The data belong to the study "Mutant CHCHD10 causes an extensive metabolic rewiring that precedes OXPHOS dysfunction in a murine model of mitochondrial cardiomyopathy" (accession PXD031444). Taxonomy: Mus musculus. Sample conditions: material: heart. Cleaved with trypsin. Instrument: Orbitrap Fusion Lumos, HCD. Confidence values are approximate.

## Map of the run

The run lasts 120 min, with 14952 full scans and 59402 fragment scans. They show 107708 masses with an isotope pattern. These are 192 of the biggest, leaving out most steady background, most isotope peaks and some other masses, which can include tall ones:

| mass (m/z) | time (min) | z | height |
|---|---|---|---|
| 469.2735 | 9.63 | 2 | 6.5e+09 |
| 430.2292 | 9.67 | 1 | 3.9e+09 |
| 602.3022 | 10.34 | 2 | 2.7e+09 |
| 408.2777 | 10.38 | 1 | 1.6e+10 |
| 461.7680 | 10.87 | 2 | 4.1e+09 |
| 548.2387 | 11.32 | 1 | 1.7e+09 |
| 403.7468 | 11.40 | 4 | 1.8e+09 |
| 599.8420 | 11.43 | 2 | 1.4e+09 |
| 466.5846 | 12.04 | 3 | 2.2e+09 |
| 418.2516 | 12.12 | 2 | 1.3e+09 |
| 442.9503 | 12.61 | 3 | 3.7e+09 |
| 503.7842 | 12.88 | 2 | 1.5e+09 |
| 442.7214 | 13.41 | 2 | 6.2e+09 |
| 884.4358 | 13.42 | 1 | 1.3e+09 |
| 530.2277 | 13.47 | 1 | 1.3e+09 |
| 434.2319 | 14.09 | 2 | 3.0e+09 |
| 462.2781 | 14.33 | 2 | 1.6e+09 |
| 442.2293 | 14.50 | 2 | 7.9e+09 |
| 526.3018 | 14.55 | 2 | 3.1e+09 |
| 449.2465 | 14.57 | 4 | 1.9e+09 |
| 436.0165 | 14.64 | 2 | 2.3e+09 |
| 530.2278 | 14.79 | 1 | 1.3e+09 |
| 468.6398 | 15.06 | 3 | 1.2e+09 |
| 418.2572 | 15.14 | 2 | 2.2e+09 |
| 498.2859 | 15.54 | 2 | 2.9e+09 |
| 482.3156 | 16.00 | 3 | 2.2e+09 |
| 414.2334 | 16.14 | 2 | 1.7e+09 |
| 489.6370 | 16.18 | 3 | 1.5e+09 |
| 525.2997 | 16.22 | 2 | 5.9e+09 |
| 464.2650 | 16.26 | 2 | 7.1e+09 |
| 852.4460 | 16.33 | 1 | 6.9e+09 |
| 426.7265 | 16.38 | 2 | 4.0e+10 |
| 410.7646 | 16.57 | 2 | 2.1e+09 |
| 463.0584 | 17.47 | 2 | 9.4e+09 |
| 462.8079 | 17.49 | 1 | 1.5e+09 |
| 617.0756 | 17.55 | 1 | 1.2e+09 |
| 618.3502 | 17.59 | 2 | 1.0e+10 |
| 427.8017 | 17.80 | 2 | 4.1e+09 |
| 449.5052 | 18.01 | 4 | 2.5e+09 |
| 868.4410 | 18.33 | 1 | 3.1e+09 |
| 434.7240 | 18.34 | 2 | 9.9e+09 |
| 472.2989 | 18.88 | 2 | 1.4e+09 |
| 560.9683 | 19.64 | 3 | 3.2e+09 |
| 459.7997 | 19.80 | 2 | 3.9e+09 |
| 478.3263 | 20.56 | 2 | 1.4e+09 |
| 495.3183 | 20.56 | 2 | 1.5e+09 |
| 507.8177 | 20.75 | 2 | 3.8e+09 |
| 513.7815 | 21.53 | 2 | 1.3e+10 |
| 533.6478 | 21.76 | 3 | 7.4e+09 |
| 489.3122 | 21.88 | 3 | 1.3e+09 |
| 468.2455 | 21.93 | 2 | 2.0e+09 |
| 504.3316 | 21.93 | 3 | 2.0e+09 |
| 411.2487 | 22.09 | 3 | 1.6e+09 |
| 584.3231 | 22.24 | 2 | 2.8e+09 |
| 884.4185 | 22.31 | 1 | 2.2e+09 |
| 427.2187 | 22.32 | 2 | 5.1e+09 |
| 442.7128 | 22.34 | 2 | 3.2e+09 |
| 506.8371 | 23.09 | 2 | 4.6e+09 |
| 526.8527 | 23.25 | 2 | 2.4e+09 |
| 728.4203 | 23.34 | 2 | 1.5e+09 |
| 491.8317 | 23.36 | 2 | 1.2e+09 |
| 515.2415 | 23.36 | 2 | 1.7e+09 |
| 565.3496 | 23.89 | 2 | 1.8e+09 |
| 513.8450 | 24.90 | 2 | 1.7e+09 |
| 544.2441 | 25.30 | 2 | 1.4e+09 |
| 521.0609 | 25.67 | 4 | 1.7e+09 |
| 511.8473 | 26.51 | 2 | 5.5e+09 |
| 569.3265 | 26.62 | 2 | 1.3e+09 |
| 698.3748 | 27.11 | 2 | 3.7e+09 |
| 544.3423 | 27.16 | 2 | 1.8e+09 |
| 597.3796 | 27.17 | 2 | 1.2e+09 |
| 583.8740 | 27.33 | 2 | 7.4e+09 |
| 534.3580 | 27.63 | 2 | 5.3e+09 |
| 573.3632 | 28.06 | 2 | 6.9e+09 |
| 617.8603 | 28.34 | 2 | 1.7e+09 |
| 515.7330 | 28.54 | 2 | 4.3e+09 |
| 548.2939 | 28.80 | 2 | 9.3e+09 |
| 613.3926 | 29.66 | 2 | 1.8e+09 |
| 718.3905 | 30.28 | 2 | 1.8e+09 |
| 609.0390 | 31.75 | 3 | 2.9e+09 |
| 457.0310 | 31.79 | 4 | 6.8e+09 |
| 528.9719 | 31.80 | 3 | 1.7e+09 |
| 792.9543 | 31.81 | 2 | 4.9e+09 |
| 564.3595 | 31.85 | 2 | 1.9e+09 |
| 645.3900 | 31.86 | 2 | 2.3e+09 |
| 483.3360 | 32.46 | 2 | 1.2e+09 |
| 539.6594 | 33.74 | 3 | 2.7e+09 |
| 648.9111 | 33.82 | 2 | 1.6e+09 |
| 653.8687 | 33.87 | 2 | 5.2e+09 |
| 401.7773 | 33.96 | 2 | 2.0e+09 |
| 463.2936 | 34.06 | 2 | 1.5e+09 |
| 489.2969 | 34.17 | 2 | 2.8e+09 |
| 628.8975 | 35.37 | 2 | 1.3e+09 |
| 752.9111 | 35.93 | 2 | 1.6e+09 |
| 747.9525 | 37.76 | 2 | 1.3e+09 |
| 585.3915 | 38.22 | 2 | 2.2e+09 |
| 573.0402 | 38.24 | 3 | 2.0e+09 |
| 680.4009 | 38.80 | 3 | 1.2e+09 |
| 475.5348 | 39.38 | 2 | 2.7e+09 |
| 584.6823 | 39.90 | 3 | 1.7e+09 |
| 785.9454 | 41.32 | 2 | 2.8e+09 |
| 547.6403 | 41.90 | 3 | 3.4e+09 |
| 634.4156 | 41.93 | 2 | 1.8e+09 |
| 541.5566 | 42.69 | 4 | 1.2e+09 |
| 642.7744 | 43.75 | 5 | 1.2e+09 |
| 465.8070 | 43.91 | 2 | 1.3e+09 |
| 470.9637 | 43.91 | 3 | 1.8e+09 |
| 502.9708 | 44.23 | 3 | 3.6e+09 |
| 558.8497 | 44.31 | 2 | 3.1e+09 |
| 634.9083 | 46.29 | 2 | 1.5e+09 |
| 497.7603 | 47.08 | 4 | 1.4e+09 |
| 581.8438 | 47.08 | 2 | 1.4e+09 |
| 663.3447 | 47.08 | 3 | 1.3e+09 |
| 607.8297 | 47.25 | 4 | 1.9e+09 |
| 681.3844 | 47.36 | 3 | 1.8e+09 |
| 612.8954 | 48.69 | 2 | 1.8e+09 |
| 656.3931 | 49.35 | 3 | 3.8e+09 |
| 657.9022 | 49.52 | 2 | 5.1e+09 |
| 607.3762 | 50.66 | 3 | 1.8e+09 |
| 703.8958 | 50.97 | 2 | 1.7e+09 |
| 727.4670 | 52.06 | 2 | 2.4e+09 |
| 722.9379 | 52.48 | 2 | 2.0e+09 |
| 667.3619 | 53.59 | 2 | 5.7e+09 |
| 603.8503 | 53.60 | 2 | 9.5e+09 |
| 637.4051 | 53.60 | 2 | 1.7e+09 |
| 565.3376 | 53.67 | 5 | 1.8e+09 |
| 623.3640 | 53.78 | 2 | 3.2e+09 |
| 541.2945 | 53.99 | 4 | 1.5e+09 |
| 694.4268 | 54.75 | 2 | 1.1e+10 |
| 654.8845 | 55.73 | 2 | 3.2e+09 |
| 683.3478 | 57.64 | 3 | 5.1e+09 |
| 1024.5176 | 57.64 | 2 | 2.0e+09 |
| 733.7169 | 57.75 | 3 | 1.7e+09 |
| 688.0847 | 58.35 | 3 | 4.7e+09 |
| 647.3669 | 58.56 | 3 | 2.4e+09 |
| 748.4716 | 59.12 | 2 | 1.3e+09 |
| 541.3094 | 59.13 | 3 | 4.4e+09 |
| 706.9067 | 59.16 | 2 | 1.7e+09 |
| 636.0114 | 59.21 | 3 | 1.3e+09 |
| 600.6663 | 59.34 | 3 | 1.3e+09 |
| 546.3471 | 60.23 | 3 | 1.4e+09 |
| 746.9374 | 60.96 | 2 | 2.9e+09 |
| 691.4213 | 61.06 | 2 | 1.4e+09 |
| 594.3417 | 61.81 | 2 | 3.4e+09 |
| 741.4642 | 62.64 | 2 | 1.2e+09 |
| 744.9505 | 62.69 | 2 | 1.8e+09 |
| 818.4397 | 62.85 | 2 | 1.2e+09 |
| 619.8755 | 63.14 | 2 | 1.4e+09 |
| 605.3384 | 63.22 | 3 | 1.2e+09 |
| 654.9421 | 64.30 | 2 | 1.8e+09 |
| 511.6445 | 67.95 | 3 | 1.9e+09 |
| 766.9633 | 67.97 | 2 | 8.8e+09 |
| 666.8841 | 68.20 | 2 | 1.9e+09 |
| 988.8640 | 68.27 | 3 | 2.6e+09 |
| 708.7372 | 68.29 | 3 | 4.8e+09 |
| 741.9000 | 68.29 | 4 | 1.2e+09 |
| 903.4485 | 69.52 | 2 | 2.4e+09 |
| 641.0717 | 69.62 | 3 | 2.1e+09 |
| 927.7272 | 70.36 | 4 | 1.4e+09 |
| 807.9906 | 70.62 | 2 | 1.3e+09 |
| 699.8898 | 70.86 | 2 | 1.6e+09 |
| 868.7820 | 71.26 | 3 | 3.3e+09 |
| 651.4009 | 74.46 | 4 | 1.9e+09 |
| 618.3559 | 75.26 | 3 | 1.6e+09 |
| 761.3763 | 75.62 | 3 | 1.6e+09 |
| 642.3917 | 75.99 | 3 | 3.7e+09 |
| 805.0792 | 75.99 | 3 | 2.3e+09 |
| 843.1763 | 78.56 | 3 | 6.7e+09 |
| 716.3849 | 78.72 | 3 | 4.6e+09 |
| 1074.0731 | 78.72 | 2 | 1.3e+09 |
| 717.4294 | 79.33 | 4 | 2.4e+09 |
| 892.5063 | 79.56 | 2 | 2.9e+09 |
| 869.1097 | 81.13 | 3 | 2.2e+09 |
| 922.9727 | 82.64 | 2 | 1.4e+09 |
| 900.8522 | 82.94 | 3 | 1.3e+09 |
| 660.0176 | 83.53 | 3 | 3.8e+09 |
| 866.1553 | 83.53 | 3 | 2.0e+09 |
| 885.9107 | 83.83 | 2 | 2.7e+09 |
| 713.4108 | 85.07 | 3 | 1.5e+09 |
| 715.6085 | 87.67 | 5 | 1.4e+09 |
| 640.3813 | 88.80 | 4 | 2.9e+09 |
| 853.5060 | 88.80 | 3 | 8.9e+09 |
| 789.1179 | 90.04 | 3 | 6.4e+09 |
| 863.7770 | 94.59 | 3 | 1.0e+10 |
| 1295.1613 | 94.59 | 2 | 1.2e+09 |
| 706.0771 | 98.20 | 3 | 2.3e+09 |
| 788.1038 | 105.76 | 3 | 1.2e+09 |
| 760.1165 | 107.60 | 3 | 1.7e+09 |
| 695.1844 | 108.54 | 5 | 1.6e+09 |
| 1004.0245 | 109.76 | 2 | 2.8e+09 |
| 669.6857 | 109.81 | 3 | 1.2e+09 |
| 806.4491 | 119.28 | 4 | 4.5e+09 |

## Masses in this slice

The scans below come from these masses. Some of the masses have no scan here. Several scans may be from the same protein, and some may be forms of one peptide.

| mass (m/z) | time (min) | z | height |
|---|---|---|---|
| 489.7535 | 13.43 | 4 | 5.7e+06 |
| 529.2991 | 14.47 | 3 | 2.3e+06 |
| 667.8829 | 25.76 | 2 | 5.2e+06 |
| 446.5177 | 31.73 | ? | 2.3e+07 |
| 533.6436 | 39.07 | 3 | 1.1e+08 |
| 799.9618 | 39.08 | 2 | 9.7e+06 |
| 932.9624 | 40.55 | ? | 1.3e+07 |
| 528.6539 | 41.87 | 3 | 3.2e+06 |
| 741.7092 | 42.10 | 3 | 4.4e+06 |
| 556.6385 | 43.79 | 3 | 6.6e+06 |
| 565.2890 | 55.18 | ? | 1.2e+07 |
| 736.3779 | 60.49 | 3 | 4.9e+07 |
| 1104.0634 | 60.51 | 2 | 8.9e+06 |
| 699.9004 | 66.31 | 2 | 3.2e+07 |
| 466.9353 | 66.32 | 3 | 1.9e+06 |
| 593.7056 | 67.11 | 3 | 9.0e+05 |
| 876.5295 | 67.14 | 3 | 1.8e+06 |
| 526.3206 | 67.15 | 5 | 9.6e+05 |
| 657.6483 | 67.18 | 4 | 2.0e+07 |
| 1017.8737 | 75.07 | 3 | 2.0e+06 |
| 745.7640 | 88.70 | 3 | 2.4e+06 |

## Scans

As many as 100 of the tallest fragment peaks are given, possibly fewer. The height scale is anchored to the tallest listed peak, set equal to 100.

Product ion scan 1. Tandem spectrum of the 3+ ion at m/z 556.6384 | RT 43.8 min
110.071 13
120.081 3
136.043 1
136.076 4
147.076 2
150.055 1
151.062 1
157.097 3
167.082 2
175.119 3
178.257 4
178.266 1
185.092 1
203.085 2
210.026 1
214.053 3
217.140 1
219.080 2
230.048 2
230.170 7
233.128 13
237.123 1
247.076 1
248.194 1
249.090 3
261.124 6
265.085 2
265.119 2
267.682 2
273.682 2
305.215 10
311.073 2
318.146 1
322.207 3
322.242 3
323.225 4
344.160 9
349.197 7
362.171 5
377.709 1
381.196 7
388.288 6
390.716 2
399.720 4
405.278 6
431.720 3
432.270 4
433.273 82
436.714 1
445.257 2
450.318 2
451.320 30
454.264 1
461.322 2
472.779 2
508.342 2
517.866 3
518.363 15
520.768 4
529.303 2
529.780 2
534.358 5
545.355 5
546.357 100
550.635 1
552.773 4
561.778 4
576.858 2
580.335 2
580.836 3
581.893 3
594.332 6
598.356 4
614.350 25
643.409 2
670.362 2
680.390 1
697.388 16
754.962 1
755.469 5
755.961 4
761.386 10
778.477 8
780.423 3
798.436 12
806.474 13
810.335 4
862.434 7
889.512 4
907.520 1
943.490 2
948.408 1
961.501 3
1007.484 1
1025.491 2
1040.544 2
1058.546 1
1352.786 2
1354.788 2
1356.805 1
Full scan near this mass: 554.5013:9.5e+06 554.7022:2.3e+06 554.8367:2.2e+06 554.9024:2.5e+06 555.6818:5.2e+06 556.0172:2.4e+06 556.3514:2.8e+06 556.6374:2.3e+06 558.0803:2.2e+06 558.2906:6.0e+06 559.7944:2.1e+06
Peak identities: no assignments
Match: no peptide assigned

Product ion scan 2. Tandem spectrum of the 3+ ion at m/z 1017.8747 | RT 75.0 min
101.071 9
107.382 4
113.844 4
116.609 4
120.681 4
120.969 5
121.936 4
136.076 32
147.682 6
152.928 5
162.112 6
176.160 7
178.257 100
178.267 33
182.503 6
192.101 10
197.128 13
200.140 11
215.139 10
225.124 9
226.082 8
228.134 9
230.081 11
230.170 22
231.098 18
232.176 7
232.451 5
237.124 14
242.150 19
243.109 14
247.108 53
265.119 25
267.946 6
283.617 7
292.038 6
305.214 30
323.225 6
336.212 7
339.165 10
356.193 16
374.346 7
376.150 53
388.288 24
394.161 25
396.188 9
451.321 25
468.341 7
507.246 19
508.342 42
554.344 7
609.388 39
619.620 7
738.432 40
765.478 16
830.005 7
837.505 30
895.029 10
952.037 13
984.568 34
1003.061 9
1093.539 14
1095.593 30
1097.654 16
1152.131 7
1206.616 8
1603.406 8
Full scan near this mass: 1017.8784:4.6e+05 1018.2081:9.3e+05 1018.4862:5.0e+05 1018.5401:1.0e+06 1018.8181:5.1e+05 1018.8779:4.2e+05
Peak identities:
ion	m/z
y1	451.321
y2	508.342
y3	609.388
y4	738.432
y5	837.505
y6	984.568
y7	1097.654
y8(2+)	765.478
y9(2+)	830.005
y11(2+)	952.037
y14(2+)	1095.593
y15(2+)	1152.131
b2	265.119
b3	394.161
b4	507.246
b2-H2O	247.108
b3-H2O	376.150
a2	237.124
int NL-CO	200.140
int NL	228.134
int TE	231.098
int LQ	242.150
int QN	243.109
int LQN	356.193
Q immonium	101.071
Y immonium	136.076
intact tag	305.214
Match: YTELQNLGETDEEK[TMTpro]LFVETGK[TMTpro] (firm)

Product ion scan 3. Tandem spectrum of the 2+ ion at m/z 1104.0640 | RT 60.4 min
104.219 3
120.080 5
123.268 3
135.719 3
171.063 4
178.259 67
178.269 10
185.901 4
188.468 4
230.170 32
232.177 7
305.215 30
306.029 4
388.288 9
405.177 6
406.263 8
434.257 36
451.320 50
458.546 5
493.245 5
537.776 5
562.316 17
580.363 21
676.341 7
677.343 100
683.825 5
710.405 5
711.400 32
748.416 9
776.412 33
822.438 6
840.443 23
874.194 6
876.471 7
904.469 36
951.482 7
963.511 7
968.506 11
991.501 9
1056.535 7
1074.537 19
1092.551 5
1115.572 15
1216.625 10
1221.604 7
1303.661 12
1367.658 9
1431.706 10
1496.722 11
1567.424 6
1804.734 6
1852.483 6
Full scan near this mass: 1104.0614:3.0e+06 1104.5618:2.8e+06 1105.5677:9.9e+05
Peak identities:
ion	m/z
y1	451.320
y2	580.363
y3	711.400
y4	840.443
y5	968.506
y6	1115.572
y7	1216.625
y8	1303.661
y9	1431.706
b1	434.257
b2	562.316
b3	677.343
b4	776.412
b5	904.469
b6	991.501
b7	1092.551
b10	1496.722
y4-H2O	822.438
y5-NH3	951.482
b7-H2O	1074.537
b8-H2O	1221.604
a1	406.263
a4	748.416
a5	876.471
a6	963.511
int FQE	405.177
F immonium	120.080
intact tag	305.215
Match: [TMTpro]-EQDVQSTFQEMEK[TMTpro] (firm)

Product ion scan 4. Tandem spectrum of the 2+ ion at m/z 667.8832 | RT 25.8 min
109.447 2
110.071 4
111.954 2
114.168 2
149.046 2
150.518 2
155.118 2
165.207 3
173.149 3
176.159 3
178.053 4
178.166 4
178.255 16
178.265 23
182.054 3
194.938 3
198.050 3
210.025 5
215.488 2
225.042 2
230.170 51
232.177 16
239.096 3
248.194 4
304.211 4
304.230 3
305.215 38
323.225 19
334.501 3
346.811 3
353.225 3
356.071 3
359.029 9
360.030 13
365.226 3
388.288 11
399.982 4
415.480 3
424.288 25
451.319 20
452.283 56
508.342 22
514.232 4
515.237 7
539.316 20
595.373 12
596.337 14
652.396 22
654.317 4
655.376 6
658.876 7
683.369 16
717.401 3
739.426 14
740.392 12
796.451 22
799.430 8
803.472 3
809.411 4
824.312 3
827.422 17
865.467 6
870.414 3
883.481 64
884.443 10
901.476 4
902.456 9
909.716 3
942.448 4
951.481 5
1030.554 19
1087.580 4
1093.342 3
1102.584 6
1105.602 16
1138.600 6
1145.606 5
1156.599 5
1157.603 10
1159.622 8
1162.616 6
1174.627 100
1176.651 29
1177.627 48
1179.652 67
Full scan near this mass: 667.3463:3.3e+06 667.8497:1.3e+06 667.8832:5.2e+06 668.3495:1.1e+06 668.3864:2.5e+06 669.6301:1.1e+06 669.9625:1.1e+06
Peak identities:
ion	m/z
y1	451.319
y2	508.342
y3	595.373
y4	652.396
y5	739.426
y6	796.451
y7	883.481
b1	452.283
b2	539.316
b3	596.337
b4	683.369
b5	740.392
b6	827.422
b7	884.443
y7-H2O	865.467
b6-H2O	809.411
a1	424.288
a4	655.376
a6	799.430
parent-H2O(2+)	658.876
intact tag	305.215
Match: [TMTpro]-FSGSGSGK[TMTpro] (firm)

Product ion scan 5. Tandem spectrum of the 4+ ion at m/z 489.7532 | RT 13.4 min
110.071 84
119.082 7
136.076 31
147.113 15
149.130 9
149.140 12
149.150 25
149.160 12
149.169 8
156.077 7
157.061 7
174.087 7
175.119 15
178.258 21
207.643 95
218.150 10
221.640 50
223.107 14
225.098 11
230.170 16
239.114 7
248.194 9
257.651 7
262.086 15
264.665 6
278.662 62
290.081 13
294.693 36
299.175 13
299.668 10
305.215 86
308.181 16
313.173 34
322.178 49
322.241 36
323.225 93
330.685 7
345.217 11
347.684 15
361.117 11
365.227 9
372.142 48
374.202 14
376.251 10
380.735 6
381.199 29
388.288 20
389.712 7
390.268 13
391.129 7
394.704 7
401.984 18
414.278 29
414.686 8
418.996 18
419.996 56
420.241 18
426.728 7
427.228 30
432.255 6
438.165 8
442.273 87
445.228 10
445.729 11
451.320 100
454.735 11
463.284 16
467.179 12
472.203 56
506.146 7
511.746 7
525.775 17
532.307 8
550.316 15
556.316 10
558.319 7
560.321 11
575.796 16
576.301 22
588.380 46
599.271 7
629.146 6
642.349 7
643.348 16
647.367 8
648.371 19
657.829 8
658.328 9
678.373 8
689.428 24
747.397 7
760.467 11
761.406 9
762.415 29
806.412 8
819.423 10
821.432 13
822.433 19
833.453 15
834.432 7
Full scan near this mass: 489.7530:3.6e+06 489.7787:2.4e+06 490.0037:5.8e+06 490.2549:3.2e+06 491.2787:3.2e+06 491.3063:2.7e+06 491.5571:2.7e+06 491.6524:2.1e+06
Peak identities:
ion	m/z
y1	451.320
y2	588.380
y2(2+)	294.693
y3	689.428
y3(2+)	345.217
y4	760.467
y4(2+)	380.735
y7(2+)	575.796
b1	442.273
b1(2+)	221.640
b2	556.316
b2(2+)	278.662
b3	643.348
b3(2+)	322.178
b4	806.412
b3-H2O(2+)	313.173
b4-H2O(2+)	394.704
b5-H2O(2+)	445.228
a1	414.278
int C[Carbamidomethyl]EA	361.117
int TC[Carbamidomethyl]E	391.129
H immonium	110.071
Y immonium	136.076
intact tag	305.215
y7(2+)+i	576.301
Match: [TMTpro]-HNSYTC[Carbamidomethyl]EATHK[TMTpro] (firm)

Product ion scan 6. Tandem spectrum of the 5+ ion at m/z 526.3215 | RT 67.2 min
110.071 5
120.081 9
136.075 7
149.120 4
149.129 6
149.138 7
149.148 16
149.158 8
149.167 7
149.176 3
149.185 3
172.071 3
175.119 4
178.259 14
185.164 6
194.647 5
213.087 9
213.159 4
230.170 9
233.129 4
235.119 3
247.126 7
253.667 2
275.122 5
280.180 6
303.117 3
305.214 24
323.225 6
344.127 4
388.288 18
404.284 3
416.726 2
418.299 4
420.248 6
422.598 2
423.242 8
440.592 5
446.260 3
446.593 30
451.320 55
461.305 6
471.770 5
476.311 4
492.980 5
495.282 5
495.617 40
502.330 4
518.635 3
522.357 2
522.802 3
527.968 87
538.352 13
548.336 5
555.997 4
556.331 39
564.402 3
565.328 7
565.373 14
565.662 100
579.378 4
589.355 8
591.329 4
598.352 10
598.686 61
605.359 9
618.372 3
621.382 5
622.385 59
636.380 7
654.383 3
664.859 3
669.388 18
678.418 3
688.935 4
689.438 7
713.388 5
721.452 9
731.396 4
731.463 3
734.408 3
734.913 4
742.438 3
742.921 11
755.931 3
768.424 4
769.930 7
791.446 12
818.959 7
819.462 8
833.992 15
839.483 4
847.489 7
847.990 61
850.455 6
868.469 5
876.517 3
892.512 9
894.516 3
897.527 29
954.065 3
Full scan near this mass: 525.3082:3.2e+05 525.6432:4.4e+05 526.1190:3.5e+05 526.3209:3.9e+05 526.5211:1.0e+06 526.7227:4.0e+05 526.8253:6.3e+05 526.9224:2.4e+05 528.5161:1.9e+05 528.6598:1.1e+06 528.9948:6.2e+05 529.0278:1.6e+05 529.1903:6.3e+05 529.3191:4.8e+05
Peak identities:
ion	m/z
y1	451.320
y3	622.385
y4	721.452
b1	404.284
b3(2+)	476.311
b6(2+)	669.388
b6(3+)	446.593
b7(2+)	742.921
b7(3+)	495.617
b8(2+)	791.446
b8(3+)	527.968
b9(2+)	847.990
b9(3+)	565.662
b10(2+)	897.527
b10(3+)	598.686
b11(2+)	954.065
b11(3+)	636.380
y2-NH3	548.336
y3-NH3	605.359
b7-NH3(2+)	734.408
b9-NH3(2+)	839.483
int GN	172.071
int IV-CO	185.164
int IV	213.159
int K[TMTpro]DRD	819.462
F immonium	120.081
intact tag	305.214
b7-NH3(2+)+i	734.913
Match: [TMTpro]-VK[TMTpro]DRDDFPIVLVGNK[TMTpro] (firm)

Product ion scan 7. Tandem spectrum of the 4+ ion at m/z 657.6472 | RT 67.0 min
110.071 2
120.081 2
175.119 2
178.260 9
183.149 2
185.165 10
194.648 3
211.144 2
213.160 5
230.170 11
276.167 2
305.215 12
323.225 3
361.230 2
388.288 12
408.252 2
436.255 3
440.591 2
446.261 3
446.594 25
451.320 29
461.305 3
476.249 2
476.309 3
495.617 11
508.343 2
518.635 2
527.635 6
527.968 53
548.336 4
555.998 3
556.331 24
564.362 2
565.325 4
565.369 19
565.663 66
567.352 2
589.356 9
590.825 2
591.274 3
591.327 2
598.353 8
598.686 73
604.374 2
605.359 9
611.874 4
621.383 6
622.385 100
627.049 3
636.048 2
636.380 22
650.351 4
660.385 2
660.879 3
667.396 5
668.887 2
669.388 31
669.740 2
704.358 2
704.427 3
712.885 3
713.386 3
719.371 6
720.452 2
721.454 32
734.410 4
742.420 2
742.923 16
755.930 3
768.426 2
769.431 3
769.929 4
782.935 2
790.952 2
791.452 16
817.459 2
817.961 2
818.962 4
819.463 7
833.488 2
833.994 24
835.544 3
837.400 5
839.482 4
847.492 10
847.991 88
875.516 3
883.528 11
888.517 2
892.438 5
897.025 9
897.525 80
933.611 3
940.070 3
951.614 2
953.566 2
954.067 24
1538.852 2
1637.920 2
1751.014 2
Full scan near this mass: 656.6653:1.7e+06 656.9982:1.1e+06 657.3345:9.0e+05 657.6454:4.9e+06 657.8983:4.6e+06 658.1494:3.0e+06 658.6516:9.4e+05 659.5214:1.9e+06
Same neutral mass as scan 6, in a different charge state and at about the same time. Shared peaks include that scan's b9(3+), b10(2+), b10(3+), b11(2+), b11(3+), y1, y3 and y4.
Peak identities:
ion	m/z
y1	451.320
y2	565.369
y3	622.385
y4	721.454
y4(2+)	361.230
y6	933.611
b3	951.614
b3(2+)	476.309
b5(2+)	611.874
b5(3+)	408.252
b6(2+)	669.388
b6(3+)	446.594
b7(2+)	742.923
b7(3+)	495.617
b8(2+)	791.452
b8(3+)	527.968
b9(2+)	847.991
b9(3+)	565.663
b10(2+)	897.525
b10(3+)	598.686
b11(2+)	954.067
b11(3+)	636.380
y2-NH3	548.336
y3-H2O	604.374
y3-NH3	605.359
y4-NH3	704.427
b6-H2O(2+)	660.385
b6-NH3(2+)	660.879
b7-NH3(2+)	734.410
b8-NH3(2+)	782.935
b9-NH3(2+)	839.482
b10-H2O(2+)	888.517
int PI-CO	183.149
int IV-CO	185.165
int PI	211.144
int IV	213.160
int K[TMTpro]DRD	819.463
F immonium	120.081
intact tag	305.215
Match: [TMTpro]-VK[TMTpro]DRDDFPIVLVGNK[TMTpro] (firm)

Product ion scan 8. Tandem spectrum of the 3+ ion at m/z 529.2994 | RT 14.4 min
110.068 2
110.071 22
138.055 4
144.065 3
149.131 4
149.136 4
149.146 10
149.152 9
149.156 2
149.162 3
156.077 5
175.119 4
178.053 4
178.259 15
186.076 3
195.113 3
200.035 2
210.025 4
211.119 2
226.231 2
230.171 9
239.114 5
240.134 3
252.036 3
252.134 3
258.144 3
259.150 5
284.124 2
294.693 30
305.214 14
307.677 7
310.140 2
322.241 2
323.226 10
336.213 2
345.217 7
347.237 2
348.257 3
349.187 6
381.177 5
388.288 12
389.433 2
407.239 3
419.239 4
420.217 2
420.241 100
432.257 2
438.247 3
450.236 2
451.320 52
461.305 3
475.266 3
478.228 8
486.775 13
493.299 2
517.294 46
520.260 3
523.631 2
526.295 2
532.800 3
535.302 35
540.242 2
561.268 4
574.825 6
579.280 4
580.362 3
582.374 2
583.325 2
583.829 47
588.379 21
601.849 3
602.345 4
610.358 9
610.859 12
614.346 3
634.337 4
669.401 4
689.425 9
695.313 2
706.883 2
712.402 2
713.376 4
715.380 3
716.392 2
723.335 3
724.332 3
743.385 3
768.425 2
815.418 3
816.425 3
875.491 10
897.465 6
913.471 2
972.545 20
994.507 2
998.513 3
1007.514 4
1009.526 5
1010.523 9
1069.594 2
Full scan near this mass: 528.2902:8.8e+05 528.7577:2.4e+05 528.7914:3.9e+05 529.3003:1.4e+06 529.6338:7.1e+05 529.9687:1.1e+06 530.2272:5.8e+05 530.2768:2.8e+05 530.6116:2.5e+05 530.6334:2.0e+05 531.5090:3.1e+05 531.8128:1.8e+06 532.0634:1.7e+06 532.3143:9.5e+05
Peak identities:
ion	m/z
y1	451.320
y2	588.379
y2(2+)	294.693
y3	689.425
y3(2+)	345.217
y5	875.491
y5(2+)	438.247
y6	972.545
y6(2+)	486.775
y7	1069.594
y7(2+)	535.302
y8(2+)	583.829
b1	420.241
b2	517.294
b3	614.346
b5	768.425
b6	897.465
b7	998.513
y3-H2O(2+)	336.213
y7-H2O(2+)	526.295
y8-H2O(2+)	574.825
int PP	195.113
int TH-CO	211.119
int TH	239.114
int PPG	252.134
int PGE	284.124
int PPPG	349.187
int PPGE	381.177
int PPPGE	478.228
int PPPGET	579.280
H immonium	110.071
intact tag	305.214
Match: [TMTpro]-DPPPGETHK[TMTpro] (firm)

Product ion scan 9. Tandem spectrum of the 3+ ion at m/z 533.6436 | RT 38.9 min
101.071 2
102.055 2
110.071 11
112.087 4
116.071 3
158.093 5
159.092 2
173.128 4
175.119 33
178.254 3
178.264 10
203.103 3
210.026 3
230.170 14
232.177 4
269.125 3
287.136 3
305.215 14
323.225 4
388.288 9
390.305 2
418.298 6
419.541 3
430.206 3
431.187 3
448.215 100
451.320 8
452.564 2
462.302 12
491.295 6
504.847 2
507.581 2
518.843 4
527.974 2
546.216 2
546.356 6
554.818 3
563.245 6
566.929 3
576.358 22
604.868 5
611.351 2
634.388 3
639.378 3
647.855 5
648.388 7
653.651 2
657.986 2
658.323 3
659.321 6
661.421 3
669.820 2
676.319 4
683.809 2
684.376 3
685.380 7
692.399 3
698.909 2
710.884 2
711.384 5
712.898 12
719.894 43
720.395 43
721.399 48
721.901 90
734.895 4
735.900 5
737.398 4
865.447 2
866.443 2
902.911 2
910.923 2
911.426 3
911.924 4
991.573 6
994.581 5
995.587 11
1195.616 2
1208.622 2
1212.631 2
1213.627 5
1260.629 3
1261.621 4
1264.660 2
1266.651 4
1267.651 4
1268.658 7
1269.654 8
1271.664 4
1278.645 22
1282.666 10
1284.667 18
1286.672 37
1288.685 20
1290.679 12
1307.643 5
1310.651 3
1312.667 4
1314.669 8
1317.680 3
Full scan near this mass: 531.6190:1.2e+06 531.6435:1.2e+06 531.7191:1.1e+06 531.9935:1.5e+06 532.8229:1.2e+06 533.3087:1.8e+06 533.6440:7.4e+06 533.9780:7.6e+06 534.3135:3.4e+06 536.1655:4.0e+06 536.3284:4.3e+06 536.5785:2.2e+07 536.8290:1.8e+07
Peak identities:
ion	m/z
y1	175.119
y4	448.215
y5	563.245
y7(2+)	554.818
b1	491.295
b2(2+)	462.302
b3(2+)	518.843
b4(2+)	576.358
b5(2+)	604.868
b6(2+)	648.388
y1-NH3	158.093
y2-NH3	287.136
y4-H2O	430.206
y4-NH3	431.187
y5-NH3	546.216
b6-H2O(2+)	639.378
int K[TMTpro]ID	661.421
E immonium	102.055
R-NH3 immonium	112.087
W immonium	159.092
intact tag	305.215
Match: [TMTpro]-WK[TMTpro]IDGSER (firm)

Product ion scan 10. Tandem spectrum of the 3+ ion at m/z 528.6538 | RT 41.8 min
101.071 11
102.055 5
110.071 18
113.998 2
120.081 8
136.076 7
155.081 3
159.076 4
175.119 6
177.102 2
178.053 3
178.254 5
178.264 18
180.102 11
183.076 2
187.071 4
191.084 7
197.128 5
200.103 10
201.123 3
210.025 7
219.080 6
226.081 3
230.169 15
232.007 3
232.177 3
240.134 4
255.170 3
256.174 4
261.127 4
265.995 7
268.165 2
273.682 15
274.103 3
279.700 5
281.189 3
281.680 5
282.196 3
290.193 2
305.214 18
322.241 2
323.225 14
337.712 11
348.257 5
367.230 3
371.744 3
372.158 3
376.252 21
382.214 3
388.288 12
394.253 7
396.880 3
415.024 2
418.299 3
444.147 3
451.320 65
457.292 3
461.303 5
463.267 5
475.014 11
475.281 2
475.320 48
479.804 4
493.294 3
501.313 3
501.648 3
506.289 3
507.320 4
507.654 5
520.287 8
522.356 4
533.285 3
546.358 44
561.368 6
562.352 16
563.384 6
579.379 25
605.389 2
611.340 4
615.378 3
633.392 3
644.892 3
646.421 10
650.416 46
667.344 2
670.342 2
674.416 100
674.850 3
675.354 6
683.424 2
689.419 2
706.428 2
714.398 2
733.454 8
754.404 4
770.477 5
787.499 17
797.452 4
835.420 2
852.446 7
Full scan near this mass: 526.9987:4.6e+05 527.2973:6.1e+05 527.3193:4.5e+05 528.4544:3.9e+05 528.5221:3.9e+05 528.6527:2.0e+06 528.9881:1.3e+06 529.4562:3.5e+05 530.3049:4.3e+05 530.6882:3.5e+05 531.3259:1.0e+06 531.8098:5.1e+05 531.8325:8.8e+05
Peak identities:
ion	m/z
y1	451.320
y2	579.379
y2(2+)	290.193
y3	650.416
y4	797.452
b1	376.252
b2	475.320
b3	546.358
b4	674.416
b5	787.499
y2-H2O	561.368
y2-NH3	562.352
y2-NH3(2+)	281.680
y3-NH3	633.392
y4-CH4SO	733.454
b5-NH3	770.477
a1	348.257
a4	646.421
parent-CH4SO(3+)	507.320
int M[Oxidation]A-CO	191.084
int AQ	200.103
int M[Oxidation]A	219.080
int LM[Oxidation]	261.127
Q immonium	101.071
intact tag	305.214
parent-CH4SO(3+)+i	507.654
Match: [TMTpro]-AVAQLM[Oxidation]AQK[TMTpro] (firm)

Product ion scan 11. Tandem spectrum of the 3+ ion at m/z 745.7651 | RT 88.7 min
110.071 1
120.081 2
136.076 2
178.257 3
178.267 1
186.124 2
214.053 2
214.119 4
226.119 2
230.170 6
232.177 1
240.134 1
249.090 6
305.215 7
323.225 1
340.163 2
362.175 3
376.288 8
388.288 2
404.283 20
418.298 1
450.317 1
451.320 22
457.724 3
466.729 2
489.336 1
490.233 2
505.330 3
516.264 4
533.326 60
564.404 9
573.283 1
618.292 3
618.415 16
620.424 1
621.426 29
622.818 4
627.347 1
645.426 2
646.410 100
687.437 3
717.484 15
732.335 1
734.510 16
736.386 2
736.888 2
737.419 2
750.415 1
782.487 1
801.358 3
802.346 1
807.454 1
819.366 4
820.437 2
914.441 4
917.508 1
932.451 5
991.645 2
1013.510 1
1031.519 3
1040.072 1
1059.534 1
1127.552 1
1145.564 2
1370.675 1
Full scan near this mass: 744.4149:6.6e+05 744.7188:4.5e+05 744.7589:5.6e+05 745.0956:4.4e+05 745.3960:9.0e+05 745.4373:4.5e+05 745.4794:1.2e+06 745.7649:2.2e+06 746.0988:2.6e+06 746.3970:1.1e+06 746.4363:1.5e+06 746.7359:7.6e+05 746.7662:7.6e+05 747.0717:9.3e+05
Peak identities:
ion	m/z
y1	451.320
y2	564.404
y3	621.426
y4	734.510
y7	991.645
b2	249.090
b3	362.175
b4	490.233
b5	618.292
b7	732.335
b8	819.366
b9	932.451
b10	1031.519
b11	1145.564
y4-NH3	717.484
b8-H2O	801.358
b8-NH3	802.346
b9-H2O	914.441
b10-H2O	1013.510
b11-H2O	1127.552
b14-H2O	1370.675
intact tag	305.215
Match: TM[Oxidation]IQQGGSIVNVGSIIGLK[TMTpro] (firm)

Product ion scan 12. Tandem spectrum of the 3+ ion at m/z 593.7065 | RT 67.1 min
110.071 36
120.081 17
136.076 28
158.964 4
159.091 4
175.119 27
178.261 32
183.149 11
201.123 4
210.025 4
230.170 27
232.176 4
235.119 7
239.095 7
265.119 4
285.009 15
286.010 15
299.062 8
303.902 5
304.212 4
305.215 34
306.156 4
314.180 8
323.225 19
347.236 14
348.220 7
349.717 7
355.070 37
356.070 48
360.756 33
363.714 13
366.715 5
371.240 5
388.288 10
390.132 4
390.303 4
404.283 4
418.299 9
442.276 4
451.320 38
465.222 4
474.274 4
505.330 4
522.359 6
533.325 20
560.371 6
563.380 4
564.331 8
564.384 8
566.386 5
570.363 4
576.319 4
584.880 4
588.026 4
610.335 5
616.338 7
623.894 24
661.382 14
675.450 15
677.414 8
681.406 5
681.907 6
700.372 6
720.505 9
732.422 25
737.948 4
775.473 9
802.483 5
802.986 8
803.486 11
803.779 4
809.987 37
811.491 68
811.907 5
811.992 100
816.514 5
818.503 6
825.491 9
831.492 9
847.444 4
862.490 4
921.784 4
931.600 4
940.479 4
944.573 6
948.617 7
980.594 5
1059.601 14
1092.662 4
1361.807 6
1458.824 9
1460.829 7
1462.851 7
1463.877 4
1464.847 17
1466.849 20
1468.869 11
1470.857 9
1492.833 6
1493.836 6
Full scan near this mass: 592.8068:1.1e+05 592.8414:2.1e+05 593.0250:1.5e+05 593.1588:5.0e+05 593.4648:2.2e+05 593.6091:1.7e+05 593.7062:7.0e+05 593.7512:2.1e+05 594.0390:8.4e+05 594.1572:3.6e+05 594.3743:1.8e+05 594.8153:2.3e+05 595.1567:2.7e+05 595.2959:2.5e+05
Peak identities:
ion	m/z
y1	175.119
y2(2+)	304.212
y3	720.505
y3(2+)	360.756
y5	948.617
y8(2+)	623.894
y9	1361.807
y9(2+)	681.406
b1	418.299
b2	533.325
b3	661.382
b4	732.422
b5	831.492
b6	944.573
b7	1059.601
y4-NH3	818.503
a1	390.303
a2	505.330
parent-NH3(3+)	588.026
intact tag	305.215
y9(2+)+i	681.907
Match: [TMTpro]-LDQAVLDLK[TMTpro]R (firm)

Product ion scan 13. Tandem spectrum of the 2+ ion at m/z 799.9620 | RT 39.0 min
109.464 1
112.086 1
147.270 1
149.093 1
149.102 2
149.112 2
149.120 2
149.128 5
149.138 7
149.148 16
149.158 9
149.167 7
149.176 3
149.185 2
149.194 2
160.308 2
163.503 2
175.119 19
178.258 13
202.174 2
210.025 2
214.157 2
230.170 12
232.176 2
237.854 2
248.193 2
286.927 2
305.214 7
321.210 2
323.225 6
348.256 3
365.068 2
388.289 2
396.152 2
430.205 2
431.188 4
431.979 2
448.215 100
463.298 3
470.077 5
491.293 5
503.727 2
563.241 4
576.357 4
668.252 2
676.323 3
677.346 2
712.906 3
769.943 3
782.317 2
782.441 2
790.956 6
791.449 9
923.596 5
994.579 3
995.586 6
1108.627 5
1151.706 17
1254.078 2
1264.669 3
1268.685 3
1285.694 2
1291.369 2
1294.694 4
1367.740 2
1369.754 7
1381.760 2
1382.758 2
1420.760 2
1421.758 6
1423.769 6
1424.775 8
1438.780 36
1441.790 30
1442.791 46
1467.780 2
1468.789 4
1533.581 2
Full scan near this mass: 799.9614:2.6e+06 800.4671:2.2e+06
Same neutral mass as scan 9, at another charge and at about the same time. The peaks in common include that scan's b1, b4(2+), y1, y4 and y5.
Peak identities:
ion	m/z
y1	175.119
y4	448.215
y5	563.241
y6	676.323
y7	1108.627
b1	491.293
b2	923.596
b4	1151.706
b4(2+)	576.357
b7(2+)	712.906
y4-H2O	430.205
y4-NH3	431.188
a1	463.298
parent-H2O(2+)	790.956
parent-NH3(2+)	791.449
R-NH3 immonium	112.086
intact tag	305.214
Match: [TMTpro]-WK[TMTpro]IDGSER (firm)

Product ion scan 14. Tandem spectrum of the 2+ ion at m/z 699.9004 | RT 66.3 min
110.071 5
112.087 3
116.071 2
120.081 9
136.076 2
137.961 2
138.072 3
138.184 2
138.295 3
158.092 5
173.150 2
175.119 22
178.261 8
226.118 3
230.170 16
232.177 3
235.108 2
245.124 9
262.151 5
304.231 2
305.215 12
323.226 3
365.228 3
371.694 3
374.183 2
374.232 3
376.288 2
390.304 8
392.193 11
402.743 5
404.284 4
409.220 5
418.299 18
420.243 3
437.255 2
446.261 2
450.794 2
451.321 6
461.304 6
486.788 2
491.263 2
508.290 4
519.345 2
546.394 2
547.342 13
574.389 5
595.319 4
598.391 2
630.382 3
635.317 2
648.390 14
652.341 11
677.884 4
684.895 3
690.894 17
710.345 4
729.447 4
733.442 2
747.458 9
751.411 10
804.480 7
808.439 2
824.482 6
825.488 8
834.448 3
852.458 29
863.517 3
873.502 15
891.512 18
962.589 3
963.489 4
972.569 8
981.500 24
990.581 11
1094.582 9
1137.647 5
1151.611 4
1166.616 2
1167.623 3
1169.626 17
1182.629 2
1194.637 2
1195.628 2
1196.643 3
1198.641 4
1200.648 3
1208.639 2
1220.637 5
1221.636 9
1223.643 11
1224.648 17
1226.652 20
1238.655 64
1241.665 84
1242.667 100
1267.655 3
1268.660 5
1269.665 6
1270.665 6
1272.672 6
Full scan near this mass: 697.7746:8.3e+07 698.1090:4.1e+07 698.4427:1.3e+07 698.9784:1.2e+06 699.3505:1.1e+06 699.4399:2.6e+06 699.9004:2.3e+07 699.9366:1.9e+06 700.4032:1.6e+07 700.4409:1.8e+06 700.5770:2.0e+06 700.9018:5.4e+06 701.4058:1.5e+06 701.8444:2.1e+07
Peak identities:
ion	m/z
y1	175.119
y2	262.151
y3	409.220
y4	508.290
y5	595.319
y6	652.341
y7	751.411
y8	852.458
y9	981.500
b1	418.299
b2	547.342
b3	648.390
b4	747.458
b5	804.480
b6	891.512
b7	990.581
b8	1137.647
y1-NH3	158.092
y2-NH3	245.124
y3-NH3	392.193
y6-NH3	635.317
y8-H2O	834.448
y9-H2O	963.489
b3-H2O	630.382
b4-H2O	729.447
b6-H2O	873.502
b7-H2O	972.569
a1	390.304
a2	519.345
a6	863.517
a7	962.589
parent-H2O(2+)	690.894
R-NH3 immonium	112.087
F immonium	120.081
intact tag	305.215
Match: [TMTpro]-LETVGSVFSR (firm)

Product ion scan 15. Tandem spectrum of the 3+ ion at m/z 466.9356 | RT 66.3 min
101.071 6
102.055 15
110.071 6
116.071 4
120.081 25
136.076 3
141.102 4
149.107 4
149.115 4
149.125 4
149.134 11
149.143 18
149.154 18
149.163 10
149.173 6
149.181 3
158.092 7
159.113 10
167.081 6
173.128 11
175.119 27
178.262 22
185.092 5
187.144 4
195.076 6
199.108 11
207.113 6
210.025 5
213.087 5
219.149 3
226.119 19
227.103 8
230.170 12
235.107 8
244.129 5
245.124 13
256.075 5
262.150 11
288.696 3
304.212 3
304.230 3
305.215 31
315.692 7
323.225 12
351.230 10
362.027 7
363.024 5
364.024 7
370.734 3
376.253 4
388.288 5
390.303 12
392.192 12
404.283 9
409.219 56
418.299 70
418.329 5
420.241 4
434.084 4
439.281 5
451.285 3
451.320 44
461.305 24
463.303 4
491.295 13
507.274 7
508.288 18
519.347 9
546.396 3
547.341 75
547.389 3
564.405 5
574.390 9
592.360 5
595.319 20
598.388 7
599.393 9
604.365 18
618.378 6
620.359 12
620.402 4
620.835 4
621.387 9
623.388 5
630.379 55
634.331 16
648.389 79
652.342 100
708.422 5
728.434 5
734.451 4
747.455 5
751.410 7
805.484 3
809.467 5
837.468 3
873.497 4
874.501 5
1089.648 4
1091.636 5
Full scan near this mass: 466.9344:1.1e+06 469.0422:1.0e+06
Same neutral mass as scan 14, in a different charge state and at about the same time. The peaks in common include that scan's b4, y1, y2, y3, y4, y5, y6 and y7.
Peak identities:
ion	m/z
y1	175.119
y2	262.150
y3	409.219
y4	508.288
y5	595.319
y6	652.342
y7	751.410
b1	418.299
b2	547.341
b3	648.389
b4	747.455
y1-NH3	158.092
y2-NH3	245.124
y3-NH3	392.192
y6-H2O	634.331
b3-H2O	630.379
b6-H2O	873.497
a1	390.303
a2	519.347
int FS-CO	207.113
int VGS-H2O	226.119
int FS	235.107
int VGS	244.129
E immonium	102.055
F immonium	120.081
intact tag	305.215
Match: [TMTpro]-LETVGSVFSR (firm)

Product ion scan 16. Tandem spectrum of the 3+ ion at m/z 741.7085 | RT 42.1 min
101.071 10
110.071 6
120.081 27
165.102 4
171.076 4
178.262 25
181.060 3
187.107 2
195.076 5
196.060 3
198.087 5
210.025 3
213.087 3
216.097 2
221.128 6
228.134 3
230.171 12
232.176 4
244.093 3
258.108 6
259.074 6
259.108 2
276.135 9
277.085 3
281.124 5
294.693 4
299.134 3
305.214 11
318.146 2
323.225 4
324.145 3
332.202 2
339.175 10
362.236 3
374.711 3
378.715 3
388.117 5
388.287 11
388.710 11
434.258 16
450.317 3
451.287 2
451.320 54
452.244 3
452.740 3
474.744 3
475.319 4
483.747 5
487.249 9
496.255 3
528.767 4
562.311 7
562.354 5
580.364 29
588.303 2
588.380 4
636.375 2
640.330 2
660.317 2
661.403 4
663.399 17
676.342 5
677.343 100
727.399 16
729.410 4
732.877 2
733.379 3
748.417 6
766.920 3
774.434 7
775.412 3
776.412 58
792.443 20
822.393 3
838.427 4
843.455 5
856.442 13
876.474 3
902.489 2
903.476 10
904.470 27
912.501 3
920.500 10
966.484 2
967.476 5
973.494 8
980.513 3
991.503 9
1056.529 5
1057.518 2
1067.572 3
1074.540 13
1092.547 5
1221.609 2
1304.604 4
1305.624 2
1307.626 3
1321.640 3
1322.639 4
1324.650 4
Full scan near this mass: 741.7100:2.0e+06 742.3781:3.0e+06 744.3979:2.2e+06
Against scan 3, this peptide measures about 15.99 Da heavier. Recurring here: that scan's b2, b3, b4, b5, b6, b7, y1 and y2. Moved by the same mass: scan 3's y3 to 727.399, y4 to 856.442.
Peak identities:
ion	m/z
y1	451.320
y2	580.364
y3	727.399
y4	856.442
b1	434.258
b2	562.311
b3	677.343
b4	776.412
b5	904.470
b6	991.503
b7	1092.547
y2-H2O	562.354
y3-CH4SO	663.399
y4-CH4SO	792.443
y4-H2O	838.427
y5-CH4SO	920.500
y5-H2O	966.484
y5-NH3	967.476
y5-H2O(2+)	483.747
y6-CH4SO	1067.572
y11-H2O(2+)	822.393
b6-H2O	973.494
b7-H2O	1074.540
b8-H2O	1221.609
a4	748.417
a5	876.474
int QS-H2O	198.087
int QS	216.097
int VQ	228.134
int QD	244.093
int QE	258.108
int EM[Oxidation]-H2O	259.074
int FQ	276.135
int EM[Oxidation]	277.085
Q immonium	101.071
F immonium	120.081
intact tag	305.214
Match: [TMTpro]-EQDVQSTFQEM[Oxidation]EK[TMTpro] (firm)

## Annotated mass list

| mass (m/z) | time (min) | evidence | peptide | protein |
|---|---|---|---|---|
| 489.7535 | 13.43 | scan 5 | [TMTpro]-HNSYTC[Carbamidomethyl]EATHK[TMTpro] | MAb 110 light chain (A0A0F7R5U8) |
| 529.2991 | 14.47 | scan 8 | [TMTpro]-DPPPGETHK[TMTpro] | Rras |
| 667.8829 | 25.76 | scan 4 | [TMTpro]-FSGSGSGK[TMTpro] | a variant or close relative of MAb 110 light chain (A0A0F7R5U8) |
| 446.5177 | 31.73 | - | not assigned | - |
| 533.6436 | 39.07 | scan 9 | [TMTpro]-WK[TMTpro]IDGSER | MAb 110 light chain (A0A0F7R5U8) |
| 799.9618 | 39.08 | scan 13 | [TMTpro]-WK[TMTpro]IDGSER | MAb 110 light chain (A0A0F7R5U8) |
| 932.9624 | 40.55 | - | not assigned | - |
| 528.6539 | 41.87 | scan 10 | [TMTpro]-AVAQLM[Oxidation]AQK[TMTpro] | Cbr4 |
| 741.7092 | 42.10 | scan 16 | [TMTpro]-EQDVQSTFQEM[Oxidation]EK[TMTpro] | Cbr4 |
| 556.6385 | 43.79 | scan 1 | not assigned | - |
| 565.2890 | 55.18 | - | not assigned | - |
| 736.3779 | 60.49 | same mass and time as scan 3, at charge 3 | [TMTpro]-EQDVQSTFQEMEK[TMTpro] | Cbr4 |
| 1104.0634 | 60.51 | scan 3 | [TMTpro]-EQDVQSTFQEMEK[TMTpro] | Cbr4 |
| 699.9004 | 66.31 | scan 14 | [TMTpro]-LETVGSVFSR | Mrps23 |
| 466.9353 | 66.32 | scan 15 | [TMTpro]-LETVGSVFSR | Mrps23 |
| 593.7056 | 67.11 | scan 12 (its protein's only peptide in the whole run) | [TMTpro]-LDQAVLDLK[TMTpro]R | Unc45a (rests on one peptide) |
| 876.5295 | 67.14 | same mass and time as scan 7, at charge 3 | [TMTpro]-VK[TMTpro]DRDDFPIVLVGNK[TMTpro] | Rras |
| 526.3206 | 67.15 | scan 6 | [TMTpro]-VK[TMTpro]DRDDFPIVLVGNK[TMTpro] | Rras |
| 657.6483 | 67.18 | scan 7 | [TMTpro]-VK[TMTpro]DRDDFPIVLVGNK[TMTpro] | Rras |
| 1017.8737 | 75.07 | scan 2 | YTELQNLGETDEEK[TMTpro]LFVETGK[TMTpro] | Mrps23 |
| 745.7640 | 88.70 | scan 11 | TM[Oxidation]IQQGGSIVNVGSIIGLK[TMTpro] | Cbr4 |

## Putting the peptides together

- Scans 2, 14 and 15: 2 peptides of Small ribosomal subunit protein mS23 (Mrps23, Q8VE22). These scans cover residues 6-15 and 103-123 of its 177 residues.
- Scans 3, 10, 11 and 16: 3 peptides of 3-oxoacyl-[acyl-carrier-protein] reductase (Cbr4, Q91VT4). These scans cover residues 17-25, 60-72 and 121-139 of its 236 residues.
- Scans 4, 5, 9 and 13: 3 peptides of MAb 110 light chain (LC, A0A0F7R5U8) or of its close relatives.
- Scans 6, 7 and 8: 2 peptides of Ras-related protein R-Ras (Rras, P10833). These scans cover residues 23-31 and 129-143 of its 218 residues.